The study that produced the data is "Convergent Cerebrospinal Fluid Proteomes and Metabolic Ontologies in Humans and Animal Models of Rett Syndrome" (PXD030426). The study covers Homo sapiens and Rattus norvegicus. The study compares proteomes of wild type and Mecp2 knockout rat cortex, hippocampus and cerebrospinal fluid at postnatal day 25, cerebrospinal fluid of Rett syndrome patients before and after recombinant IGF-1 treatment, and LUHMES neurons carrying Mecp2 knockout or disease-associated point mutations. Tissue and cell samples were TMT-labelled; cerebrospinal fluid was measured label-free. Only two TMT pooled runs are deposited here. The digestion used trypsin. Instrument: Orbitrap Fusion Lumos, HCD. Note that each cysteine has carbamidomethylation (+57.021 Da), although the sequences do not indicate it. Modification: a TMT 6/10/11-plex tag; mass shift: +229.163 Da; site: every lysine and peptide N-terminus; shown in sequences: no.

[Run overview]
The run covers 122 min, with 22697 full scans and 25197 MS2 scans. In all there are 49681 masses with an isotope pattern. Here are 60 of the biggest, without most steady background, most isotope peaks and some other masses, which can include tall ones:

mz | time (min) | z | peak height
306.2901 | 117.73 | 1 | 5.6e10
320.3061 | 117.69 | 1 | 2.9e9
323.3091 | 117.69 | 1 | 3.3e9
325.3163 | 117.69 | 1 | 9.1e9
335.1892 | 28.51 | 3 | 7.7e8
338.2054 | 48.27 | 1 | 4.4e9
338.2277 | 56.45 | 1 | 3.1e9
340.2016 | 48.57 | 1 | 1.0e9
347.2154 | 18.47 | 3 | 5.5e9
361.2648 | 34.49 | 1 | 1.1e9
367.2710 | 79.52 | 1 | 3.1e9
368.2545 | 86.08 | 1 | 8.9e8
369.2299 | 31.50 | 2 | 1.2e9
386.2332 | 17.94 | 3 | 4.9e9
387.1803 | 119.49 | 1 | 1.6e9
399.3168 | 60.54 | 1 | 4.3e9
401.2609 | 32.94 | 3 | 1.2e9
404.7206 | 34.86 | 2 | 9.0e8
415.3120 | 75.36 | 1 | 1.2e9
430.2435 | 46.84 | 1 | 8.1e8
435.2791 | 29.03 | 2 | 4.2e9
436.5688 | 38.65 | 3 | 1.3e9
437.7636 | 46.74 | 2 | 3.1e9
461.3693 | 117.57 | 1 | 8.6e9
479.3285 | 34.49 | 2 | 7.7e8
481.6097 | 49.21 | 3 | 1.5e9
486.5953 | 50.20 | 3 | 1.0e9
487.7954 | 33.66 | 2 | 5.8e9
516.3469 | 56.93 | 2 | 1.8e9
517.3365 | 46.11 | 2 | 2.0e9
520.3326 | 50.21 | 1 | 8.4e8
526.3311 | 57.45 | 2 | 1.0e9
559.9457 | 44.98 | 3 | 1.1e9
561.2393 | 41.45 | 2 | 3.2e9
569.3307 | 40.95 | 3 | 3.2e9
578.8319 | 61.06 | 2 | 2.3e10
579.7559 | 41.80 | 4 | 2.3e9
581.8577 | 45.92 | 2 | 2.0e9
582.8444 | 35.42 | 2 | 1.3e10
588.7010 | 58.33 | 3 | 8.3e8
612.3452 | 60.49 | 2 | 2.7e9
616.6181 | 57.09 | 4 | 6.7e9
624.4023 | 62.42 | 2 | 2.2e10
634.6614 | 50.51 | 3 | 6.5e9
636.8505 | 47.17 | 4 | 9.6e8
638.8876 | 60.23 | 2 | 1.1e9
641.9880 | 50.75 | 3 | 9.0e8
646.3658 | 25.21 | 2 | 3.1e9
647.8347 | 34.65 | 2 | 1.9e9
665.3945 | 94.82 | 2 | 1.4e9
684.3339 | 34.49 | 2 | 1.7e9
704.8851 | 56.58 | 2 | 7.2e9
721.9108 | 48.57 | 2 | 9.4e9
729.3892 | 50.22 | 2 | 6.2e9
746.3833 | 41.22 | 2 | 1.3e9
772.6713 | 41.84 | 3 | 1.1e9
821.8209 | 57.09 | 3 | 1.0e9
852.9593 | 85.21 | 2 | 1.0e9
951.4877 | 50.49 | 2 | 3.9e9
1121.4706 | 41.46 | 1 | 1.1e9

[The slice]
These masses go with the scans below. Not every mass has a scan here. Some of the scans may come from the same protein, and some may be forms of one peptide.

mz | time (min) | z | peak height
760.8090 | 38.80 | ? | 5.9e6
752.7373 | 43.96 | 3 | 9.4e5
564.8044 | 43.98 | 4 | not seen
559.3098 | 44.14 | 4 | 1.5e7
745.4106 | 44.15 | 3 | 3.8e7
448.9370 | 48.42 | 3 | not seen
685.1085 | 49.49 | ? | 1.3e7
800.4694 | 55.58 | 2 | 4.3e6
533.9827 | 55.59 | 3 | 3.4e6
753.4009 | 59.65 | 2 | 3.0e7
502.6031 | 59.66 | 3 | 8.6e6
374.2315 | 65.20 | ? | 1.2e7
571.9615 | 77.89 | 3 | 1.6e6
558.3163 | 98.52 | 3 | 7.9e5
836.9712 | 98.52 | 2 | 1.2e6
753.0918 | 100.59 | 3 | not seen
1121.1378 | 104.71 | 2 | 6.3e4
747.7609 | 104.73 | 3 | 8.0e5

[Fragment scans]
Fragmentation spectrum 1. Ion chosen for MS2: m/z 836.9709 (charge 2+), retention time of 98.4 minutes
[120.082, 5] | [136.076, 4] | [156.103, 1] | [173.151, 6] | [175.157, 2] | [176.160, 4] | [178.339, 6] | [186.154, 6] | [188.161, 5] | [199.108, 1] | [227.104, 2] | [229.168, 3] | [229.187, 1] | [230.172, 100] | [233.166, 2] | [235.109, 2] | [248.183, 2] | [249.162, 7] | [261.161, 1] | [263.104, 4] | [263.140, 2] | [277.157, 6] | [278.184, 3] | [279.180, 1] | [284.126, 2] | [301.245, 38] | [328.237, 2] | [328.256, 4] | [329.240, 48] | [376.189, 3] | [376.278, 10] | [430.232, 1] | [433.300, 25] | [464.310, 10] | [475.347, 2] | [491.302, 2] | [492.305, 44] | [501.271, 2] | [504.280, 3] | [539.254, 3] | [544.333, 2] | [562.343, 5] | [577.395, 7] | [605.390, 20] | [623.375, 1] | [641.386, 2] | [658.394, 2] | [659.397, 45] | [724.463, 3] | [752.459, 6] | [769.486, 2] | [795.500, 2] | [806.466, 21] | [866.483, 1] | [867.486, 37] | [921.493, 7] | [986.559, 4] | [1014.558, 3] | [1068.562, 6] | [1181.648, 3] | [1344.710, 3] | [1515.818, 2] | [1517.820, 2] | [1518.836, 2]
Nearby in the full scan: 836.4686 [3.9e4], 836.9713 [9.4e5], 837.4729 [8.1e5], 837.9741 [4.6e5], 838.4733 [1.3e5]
Annotated peaks:
- y1+, 376.28
- y2+, 433.30
- y3+, 562.34
- y4+, 659.40
- y5+, 806.47
- y6+, 921.49
- y7+, 1068.56
- y8+, 1181.65
- y9+, 1344.71
- b1+, 329.24
- b2+, 492.31
- b3+, 605.39
- b4+, 752.46
- b5+, 867.49
- b6+, 1014.56
- y3-H2O+, 544.33
- y4-H2O+, 641.39
- a1+, 301.25
- a2+, 464.31
- a3+, 577.40
- a4+, 724.46
- a6+, 986.56
- int. PE-CO, 199.11
- int. PE, 227.10
- int. LF-CO, 233.17
- int. FD-CO, 235.11
- int. YL-CO, 249.16
- int. LF, 261.16
- int. FD, 263.10
- int. YL, 277.16
- int. PEG, 284.13
- int. LFD, 376.19
- int. YLFD, 539.25
- F immonium, 120.08
- Y immonium, 136.08
- intact tag, 230.17
Likeliest peptide: VYLFDFPEGK, probability 99%

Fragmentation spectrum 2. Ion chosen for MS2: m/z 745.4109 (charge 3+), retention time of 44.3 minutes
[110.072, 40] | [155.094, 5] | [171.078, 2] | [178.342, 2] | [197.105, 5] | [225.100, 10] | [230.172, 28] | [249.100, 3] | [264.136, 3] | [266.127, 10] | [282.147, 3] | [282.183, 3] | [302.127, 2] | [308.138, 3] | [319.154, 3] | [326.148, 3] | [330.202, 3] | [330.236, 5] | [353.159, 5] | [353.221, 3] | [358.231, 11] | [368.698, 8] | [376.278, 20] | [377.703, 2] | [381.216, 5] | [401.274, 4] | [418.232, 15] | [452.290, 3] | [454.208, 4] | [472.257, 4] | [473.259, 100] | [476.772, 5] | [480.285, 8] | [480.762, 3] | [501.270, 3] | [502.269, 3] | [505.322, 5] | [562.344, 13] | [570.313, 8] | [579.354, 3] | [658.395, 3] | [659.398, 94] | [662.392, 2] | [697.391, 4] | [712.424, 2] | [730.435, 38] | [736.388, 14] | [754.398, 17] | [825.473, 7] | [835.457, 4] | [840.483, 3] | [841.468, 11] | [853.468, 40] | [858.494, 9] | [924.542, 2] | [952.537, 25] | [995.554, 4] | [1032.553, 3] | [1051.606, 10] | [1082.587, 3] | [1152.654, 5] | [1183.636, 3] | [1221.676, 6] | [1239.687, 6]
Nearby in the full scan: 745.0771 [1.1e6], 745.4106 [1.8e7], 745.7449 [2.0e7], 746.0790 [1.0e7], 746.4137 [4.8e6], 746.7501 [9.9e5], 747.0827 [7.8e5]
Annotated peaks:
- y1+, 376.28
- y2+, 505.32
- y3+, 562.34
- y4+, 659.40
- y4++, 330.20
- y5+, 730.44
- y6+, 858.49
- y7+, 995.55
- y8+, 1082.59
- y9+, 1183.64
- b1+, 358.23
- b2+, 473.26
- b3+, 570.31
- b5+, 754.40
- b6+, 853.47
- b7+, 952.54
- b8+, 1051.61
- b9+, 1152.65
- b10+, 1239.69
- y5-H2O+, 712.42
- y6-H2O+, 840.48
- y6-NH3+, 841.47
- b5-H2O+, 736.39
- b6-H2O+, 835.46
- b10-H2O+, 1221.68
- a1+, 330.24
- a6+, 825.47
- a7+, 924.54
- int. SH-CO, 197.11
- int. SH, 225.10
- int. PPS-H2O, 264.14
- int. HQ, 266.13
- int. PPS, 282.15
- int. TSH-H2O, 308.14
- int. TSH, 326.15
- int. SHQ, 353.16
- int. PPSV, 381.22
- int. TSHQ, 454.21
- int. PPSVV, 480.29
- int. PPSVVV, 579.35
- H immonium, 110.07
- intact tag, 230.17
Likeliest peptide: QDPPSVVVTSHQAPGEK, probability 99%

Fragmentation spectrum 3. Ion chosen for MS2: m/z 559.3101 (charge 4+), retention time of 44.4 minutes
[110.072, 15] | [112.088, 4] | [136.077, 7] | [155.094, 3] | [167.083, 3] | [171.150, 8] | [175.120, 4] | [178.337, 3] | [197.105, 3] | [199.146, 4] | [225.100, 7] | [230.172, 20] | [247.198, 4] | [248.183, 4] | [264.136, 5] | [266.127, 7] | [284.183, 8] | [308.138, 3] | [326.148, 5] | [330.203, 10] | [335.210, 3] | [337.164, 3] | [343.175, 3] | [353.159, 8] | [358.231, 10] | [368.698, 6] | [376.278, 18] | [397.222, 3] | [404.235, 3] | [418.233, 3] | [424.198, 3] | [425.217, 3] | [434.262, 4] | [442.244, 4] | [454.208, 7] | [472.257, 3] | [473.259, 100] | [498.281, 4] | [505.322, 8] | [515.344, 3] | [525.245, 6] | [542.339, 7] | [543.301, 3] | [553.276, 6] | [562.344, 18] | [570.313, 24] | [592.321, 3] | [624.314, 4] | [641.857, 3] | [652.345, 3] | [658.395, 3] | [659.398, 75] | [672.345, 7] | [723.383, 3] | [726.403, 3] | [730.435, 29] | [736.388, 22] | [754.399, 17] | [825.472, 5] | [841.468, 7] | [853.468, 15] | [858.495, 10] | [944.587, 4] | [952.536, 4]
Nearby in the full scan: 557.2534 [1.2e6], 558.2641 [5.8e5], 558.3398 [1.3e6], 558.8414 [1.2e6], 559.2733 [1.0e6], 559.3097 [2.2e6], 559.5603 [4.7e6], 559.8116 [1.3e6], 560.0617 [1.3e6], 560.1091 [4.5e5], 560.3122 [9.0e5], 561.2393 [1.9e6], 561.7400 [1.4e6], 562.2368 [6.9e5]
Same neutral mass as scan 2, in a different charge state and at about the same time. Shared peaks include that scan's b7+, y1+, y2+, y3+, y4+, y4++, y5+ and y6+.
Annotated peaks:
- y1+, 376.28
- y2+, 505.32
- y3+, 562.34
- y4+, 659.40
- y4++, 330.20
- y5+, 730.44
- y6+, 858.50
- y7++, 498.28
- y9++, 592.32
- y10++, 641.86
- b1+, 358.23
- b2+, 473.26
- b3+, 570.31
- b5+, 754.40
- b6+, 853.47
- b7+, 952.54
- y6-NH3+, 841.47
- b5-H2O+, 736.39
- a5+, 726.40
- a6+, 825.47
- int. VV-CO, 171.15
- int. SH-CO, 197.11
- int. VV, 199.15
- int. SH, 225.10
- int. HQ, 266.13
- int. TSH-H2O, 308.14
- int. TSH, 326.15
- int. HQA, 337.16
- int. SHQ, 353.16
- int. SHQA, 424.20
- int. VTSH, 425.22
- int. TSHQ, 454.21
- H immonium, 110.07
- intact tag, 230.17
Likeliest peptide: QDPPSVVVTSHQAPGEK, probability 99%

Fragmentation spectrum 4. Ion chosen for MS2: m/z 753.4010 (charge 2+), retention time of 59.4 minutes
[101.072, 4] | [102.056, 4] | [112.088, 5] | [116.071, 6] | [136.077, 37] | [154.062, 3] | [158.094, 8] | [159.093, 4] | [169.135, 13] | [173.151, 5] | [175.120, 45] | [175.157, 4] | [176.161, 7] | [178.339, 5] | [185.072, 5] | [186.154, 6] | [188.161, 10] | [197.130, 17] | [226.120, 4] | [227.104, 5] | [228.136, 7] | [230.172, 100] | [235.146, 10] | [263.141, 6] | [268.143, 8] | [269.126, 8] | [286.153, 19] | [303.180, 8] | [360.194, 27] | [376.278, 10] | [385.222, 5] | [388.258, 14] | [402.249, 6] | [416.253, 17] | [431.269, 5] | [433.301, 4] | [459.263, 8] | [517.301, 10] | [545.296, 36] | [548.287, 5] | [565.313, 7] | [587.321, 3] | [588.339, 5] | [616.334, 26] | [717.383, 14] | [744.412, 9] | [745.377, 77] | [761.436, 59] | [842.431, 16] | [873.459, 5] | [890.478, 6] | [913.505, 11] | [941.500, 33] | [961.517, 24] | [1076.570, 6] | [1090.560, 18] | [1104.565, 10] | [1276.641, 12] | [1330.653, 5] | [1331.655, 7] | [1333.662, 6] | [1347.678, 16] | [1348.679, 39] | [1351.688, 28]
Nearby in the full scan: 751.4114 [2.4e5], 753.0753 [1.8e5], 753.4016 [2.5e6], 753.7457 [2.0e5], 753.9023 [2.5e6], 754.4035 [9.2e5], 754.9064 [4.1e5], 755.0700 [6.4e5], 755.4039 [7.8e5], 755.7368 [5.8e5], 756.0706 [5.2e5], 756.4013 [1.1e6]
Annotated peaks:
- y1+, 175.12
- y2+, 303.18
- y3+, 402.25
- y4+, 565.31
- y6+, 761.44
- y7+, 890.48
- y8+, 961.52
- y9+, 1090.56
- b1+, 416.25
- b2+, 545.30
- b3+, 616.33
- b4+, 745.38
- b5+, 842.43
- b6+, 941.50
- b7+, 1104.57
- y1-NH3+, 158.09
- y2-NH3+, 286.15
- y3-NH3+, 385.22
- y4-NH3+, 548.29
- y6-NH3+, 744.41
- y7-NH3+, 873.46
- a1+, 388.26
- a2+, 517.30
- a3+, 588.34
- a4+, 717.38
- a6+, 913.51
- a7+, 1076.57
- int. PV-CO, 169.14
- int. PV, 197.13
- int. EP, 227.10
- int. VQ, 228.14
- int. VY-CO, 235.15
- int. VY, 263.14
- int. PVY, 360.19
- int. PVYV, 459.26
- int. PVYVQ, 587.32
- Q immonium, 101.07
- E immonium, 102.06
- R-NH3 immonium, 112.09
- Y immonium, 136.08
- W immonium, 159.09
- intact tag, 230.17
Likeliest peptide: WEAEPVYVQR, probability 99%

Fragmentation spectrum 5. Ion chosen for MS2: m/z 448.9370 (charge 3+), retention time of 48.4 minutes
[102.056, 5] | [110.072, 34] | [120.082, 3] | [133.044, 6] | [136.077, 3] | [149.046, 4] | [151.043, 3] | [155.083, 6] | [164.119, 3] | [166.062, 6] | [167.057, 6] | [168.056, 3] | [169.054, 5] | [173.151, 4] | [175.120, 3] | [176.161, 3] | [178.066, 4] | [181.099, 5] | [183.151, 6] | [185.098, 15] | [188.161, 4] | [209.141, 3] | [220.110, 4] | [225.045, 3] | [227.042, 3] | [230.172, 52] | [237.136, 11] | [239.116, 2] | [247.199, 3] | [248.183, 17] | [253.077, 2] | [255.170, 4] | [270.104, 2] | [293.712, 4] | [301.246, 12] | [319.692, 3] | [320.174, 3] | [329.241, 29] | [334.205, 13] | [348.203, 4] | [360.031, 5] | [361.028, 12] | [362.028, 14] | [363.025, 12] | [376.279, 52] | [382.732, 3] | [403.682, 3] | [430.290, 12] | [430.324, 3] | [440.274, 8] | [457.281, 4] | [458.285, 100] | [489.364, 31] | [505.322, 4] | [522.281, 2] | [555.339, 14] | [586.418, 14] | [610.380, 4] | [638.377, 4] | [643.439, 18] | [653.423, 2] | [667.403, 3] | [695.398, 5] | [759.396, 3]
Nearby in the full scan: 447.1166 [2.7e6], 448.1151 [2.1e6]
Annotated peaks:
- y1+, 376.28
- y2+, 489.36
- y3+, 586.42
- y3++, 293.71
- y4+, 643.44
- b1+, 329.24
- b2+, 458.29
- b3+, 555.34
- b5+, 759.40
- b2-H2O+, 440.27
- b4-CH4SO+, 638.38
- b5-CH4SO+, 695.40
- a1+, 301.25
- a2+, 430.29
- int. GP, 155.08
- E immonium, 102.06
- intact tag, 230.17
Likeliest peptide: VEPM(+15.99)GPLK, probability 99%

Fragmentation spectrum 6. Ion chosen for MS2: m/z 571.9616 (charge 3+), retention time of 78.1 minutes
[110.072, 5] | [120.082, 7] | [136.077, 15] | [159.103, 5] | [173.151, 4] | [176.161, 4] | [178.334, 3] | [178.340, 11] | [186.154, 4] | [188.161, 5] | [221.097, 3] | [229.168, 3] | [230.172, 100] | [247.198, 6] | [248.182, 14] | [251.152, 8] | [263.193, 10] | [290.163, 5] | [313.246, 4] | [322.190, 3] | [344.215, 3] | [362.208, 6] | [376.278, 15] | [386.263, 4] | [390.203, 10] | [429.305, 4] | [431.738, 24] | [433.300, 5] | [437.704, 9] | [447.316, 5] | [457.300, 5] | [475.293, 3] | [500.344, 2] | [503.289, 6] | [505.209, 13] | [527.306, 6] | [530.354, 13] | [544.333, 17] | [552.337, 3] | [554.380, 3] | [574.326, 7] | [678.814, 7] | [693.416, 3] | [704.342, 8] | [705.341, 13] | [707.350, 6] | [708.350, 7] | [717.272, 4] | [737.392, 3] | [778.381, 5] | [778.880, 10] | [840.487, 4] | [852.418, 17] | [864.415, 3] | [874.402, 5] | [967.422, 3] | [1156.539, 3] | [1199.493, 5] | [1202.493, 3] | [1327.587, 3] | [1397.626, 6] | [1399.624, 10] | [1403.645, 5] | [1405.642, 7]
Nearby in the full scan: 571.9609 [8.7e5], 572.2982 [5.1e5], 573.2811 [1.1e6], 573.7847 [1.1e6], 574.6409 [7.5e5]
Annotated peaks:
- y1+, 376.28
- y2+, 433.30
- y3+, 530.35
- y4+, 693.42
- y5+, 840.49
- b1+, 390.20
- b2+, 503.29
- b3+, 574.33
- b4+, 737.39
- b5+, 874.40
- a1+, 362.21
- a2+, 475.29
- F immonium, 120.08
- Y immonium, 136.08
- intact tag, 230.17
Likeliest peptide: CLAYDFYPGK plus a sodium ion in place of a proton (+21.982 Da), site not determined, probability 90%

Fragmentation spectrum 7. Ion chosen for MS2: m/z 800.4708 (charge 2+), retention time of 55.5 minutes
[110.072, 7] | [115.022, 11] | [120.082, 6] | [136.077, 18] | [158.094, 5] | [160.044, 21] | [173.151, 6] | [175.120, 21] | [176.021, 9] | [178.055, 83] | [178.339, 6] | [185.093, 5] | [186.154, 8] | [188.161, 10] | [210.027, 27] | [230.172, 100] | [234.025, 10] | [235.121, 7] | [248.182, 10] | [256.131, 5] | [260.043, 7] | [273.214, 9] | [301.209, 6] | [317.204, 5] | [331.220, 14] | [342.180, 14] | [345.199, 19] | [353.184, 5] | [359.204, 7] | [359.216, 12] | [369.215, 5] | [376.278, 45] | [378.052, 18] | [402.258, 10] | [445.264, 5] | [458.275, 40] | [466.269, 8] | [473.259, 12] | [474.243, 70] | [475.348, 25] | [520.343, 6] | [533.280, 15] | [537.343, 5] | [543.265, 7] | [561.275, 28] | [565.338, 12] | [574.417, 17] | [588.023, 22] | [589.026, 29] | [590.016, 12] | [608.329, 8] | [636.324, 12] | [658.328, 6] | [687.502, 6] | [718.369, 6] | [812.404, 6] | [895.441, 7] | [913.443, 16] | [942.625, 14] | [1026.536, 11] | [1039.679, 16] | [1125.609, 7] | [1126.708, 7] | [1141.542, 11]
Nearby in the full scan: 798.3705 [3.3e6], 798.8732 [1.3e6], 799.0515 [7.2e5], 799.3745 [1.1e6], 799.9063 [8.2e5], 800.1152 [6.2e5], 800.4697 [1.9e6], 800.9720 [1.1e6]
Annotated peaks:
- y1+, 376.28
- y2+, 475.35
- y3+, 574.42
- y4+, 687.50
- y7+, 942.63
- y8+, 1039.68
- y8++, 520.34
- y9+, 1126.71
- b1+, 359.22
- b2+, 474.24
- b3+, 561.28
- b4+, 658.33
- b6+, 812.40
- b8+, 1026.54
- b9+, 1125.61
- b3-H2O+, 543.27
- b7-H2O+, 895.44
- a1+, 331.22
- a3+, 533.28
- int. PGT, 256.13
- int. PPGT, 353.18
- int. PGTL, 369.22
- int. PPGTL, 466.27
- int. PPGTLV, 565.34
- intact tag, 230.17
Likeliest peptide: EDSPPGTLVVK, probability 99%

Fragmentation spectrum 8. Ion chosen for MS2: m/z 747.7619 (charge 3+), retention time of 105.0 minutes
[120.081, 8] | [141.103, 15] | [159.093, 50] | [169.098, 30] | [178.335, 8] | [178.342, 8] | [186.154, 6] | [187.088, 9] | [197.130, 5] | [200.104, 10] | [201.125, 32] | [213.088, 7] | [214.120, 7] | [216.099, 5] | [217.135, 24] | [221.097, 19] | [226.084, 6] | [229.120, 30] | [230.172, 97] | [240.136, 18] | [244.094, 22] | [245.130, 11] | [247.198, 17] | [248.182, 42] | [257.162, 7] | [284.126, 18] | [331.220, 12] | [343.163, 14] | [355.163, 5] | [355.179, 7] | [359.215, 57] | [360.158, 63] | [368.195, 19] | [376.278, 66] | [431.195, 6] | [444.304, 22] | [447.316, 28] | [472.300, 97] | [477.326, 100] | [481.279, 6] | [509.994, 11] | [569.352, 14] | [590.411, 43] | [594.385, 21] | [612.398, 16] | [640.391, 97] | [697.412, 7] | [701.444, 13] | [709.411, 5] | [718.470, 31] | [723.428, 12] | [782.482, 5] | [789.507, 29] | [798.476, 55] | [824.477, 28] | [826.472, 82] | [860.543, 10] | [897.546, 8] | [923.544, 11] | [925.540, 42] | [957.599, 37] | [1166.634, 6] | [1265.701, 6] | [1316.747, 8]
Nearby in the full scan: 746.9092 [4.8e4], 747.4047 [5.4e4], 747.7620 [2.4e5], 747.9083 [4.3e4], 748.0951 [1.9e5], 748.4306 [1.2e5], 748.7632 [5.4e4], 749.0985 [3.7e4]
Annotated peaks:
- y1+, 376.28
- y2+, 477.33
- y3+, 590.41
- y4+, 718.47
- y5+, 789.51
- y6+, 860.54
- y7+, 957.60
- y10+, 1316.75
- b1+, 359.22
- b2+, 472.30
- b3+, 569.35
- b4+, 640.39
- b5+, 826.47
- b6+, 925.54
- y4-NH3+, 701.44
- a1+, 331.22
- a2+, 444.30
- a4+, 612.40
- a5+, 798.48
- a6+, 897.55
- int. PA-CO, 141.10
- int. PA, 169.10
- int. VP, 197.13
- int. AQ, 200.10
- int. DP, 213.09
- int. PF-CO, 217.14
- int. PAA, 240.14
- int. PF, 245.13
- int. DPA, 284.13
- int. DPAA, 355.16
- int. PAW, 355.18
- int. PFD, 360.16
- int. PAAQ, 368.20
- int. FDPA, 431.20
- int. PAAQI, 481.28
- F immonium, 120.08
- W immonium, 159.09
- intact tag, 230.17
Likeliest peptide: EIPAWVPFDPAAQITK, probability 99%

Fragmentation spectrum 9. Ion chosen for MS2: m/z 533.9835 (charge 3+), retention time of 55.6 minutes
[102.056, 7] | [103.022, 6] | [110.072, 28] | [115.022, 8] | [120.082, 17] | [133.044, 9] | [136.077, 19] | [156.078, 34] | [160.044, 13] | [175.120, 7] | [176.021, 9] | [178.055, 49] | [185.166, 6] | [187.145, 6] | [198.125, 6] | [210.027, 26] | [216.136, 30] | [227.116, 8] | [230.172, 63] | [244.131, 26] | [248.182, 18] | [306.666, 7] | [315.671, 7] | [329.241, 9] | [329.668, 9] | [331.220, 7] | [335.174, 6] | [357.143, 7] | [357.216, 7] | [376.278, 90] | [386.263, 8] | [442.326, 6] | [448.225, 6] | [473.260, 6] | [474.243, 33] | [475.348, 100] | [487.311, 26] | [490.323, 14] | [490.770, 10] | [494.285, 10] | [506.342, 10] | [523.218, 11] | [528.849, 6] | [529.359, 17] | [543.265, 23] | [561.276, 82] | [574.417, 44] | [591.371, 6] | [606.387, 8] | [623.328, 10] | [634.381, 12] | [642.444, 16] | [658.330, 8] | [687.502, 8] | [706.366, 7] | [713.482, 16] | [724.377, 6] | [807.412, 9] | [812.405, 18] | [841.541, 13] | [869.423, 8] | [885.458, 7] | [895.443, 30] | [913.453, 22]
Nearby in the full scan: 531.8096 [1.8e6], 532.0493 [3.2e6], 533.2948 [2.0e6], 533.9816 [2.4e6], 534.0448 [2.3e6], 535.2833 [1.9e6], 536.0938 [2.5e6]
The same neutral mass as scan 7, in a different charge state and at about the same time. The peaks in common include scan 7's b2+, b3+, b4+, b6+, y1+, y2+, y3+ and y4+.
Annotated peaks:
- y1+, 376.28
- y2+, 475.35
- y3+, 574.42
- y4+, 687.50
- b2+, 474.24
- b3+, 561.28
- b4+, 658.33
- b6+, 812.41
- b7+, 913.45
- y5-NH3++, 386.26
- b3-H2O+, 543.27
- b7-H2O+, 895.44
- a1+, 331.22
- a7+, 885.46
- E immonium, 102.06
- intact tag, 230.17
Likeliest peptide: EDSPPGTLVVK, probability 99%

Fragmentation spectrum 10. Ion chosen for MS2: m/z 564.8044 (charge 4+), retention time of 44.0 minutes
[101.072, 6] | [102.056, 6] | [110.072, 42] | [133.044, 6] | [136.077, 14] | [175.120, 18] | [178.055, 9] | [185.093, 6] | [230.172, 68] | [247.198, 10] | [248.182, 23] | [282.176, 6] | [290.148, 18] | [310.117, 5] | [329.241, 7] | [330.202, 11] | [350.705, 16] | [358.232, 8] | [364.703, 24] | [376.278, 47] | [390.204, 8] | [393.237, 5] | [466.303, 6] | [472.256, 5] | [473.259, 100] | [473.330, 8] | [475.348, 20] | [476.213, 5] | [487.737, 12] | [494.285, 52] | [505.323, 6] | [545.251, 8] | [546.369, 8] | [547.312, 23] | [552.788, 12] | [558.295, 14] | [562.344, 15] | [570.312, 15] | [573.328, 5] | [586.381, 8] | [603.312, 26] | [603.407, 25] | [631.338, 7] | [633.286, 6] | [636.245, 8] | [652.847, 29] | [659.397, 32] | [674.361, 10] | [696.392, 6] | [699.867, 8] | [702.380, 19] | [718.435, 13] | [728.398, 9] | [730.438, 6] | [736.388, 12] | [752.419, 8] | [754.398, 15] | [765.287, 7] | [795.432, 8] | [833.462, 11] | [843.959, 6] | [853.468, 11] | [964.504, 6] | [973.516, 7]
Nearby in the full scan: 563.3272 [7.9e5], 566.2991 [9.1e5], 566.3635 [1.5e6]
Annotated peaks: no assignments
Likeliest peptide: unassigned

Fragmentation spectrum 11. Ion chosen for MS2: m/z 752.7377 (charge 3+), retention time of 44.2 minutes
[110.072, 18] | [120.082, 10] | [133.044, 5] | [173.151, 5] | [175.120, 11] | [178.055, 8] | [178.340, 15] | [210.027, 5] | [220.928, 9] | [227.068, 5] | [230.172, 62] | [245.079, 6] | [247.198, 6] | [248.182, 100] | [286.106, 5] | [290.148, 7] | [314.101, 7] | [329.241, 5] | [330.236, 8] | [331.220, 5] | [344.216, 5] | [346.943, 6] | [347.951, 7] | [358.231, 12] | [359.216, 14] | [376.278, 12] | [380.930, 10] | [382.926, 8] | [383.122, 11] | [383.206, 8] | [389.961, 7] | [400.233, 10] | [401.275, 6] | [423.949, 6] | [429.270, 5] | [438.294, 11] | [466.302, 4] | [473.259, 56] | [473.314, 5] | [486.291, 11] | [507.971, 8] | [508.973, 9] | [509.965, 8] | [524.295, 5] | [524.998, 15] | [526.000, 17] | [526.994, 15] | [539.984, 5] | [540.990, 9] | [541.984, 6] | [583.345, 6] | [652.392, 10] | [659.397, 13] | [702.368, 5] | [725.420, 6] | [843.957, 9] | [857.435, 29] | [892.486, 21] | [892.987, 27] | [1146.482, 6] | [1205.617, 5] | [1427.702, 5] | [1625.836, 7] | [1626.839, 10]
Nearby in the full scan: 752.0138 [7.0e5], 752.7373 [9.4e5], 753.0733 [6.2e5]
Annotated peaks:
- y1+, 376.28
- y9+, 1205.62
- y14++, 843.96
- y15++, 892.49
- b1+, 358.23
- b2+, 473.26
- a1+, 330.24
- H immonium, 110.07
- intact tag, 230.17
- y15++ isotope, 892.99
Likeliest peptide: QDPPSVVVTSHQAPGEK, carrying a sodium ion in place of a proton (+21.982 Da) at an undetermined site, probability 40%

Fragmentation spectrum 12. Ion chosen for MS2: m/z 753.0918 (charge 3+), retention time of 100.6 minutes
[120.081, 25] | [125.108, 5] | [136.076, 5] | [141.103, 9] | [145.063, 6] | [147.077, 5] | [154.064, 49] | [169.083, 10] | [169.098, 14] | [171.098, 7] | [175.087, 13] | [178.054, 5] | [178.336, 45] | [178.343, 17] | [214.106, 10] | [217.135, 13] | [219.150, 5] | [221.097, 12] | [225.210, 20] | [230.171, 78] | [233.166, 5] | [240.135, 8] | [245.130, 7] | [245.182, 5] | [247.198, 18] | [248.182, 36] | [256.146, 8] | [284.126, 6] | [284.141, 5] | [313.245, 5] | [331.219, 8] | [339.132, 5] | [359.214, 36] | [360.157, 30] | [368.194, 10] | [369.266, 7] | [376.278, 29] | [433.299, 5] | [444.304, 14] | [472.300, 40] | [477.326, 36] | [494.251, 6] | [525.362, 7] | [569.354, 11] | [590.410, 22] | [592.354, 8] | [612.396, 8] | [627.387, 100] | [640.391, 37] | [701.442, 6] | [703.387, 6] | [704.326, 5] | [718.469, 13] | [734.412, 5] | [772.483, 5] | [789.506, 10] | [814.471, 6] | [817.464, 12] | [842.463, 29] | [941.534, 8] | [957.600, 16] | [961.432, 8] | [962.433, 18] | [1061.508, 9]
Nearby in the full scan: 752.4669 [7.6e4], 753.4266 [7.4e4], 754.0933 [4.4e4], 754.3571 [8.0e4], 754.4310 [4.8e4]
Compared with scan 8, this peptide measures about 15.99 Da heavier. The peaks in common include scan 8's b3+, b4+, y1+, y2+, y3+, y4+, y5+ and y7+. Shifted by that mass: that scan's b5+ to 842.46, b6+ to 941.53.
Annotated peaks:
- y1+, 376.28
- y2+, 477.33
- y3+, 590.41
- y4+, 718.47
- y5+, 789.51
- y7+, 957.60
- b1+, 359.21
- b2+, 472.30
- b3+, 569.35
- b4+, 640.39
- b5+, 842.46
- b6+, 941.53
- y4-NH3+, 701.44
- y5-NH3+, 772.48
- a1+, 331.22
- a2+, 444.30
- a4+, 612.40
- a5+, 814.47
- int. PAA, 240.14
- int. DPA, 284.13
- int. PFD, 360.16
- int. PAAQ, 368.19
- F immonium, 120.08
- intact tag, 230.17
Likeliest peptide: EIPAW(+15.99)VPFDPAAQITK, probability 90%

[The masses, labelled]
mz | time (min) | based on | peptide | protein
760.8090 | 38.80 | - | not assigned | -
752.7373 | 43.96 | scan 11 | QDPPSVVVTSHQAPGEK with a sodium ion in place of a proton (+21.982 Da) (unlocalised) (only a guess) | AZGP1, if the peptide is right
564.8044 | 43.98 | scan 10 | not assigned | -
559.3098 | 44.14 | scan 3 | QDPPSVVVTSHQAPGEK | AZGP1
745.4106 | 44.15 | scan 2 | QDPPSVVVTSHQAPGEK | AZGP1
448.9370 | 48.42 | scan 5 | VEPM(+15.99)GPLK | SEMA7A
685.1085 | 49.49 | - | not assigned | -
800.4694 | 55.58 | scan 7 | EDSPPGTLVVK | PCDHAC2
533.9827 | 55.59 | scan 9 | EDSPPGTLVVK | PCDHAC2
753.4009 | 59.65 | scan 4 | WEAEPVYVQR | AZGP1
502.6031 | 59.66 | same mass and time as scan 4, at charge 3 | WEAEPVYVQR | AZGP1
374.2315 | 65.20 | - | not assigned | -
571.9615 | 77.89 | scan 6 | CLAYDFYPGK and a sodium ion in place of a proton (+21.982 Da), position not fixed by the fragments | AZGP1
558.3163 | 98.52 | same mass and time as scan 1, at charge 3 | VYLFDFPEGK | SEMA7A
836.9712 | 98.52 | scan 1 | VYLFDFPEGK | SEMA7A
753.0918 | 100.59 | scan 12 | EIPAW(+15.99)VPFDPAAQITK | AZGP1
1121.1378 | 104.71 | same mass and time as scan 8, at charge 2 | EIPAWVPFDPAAQITK | AZGP1
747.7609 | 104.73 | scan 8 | EIPAWVPFDPAAQITK | AZGP1

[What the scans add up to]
- Scans 1 and 5: 2 peptides of Semaphorin-7A (SEMA7A, O75326, Homo sapiens). These scans cover residues 95-104 and 391-398 of its 666 residues.
- Scans 2, 3, 4, 6, 8 and 12: 4 peptides of Zinc-alpha-2-glycoprotein (AZGP1, P25311, Homo sapiens). These scans cover residues 150-165, 168-177, 204-220 and 225-234 of its 298 residues. Scan 11 may belong here too.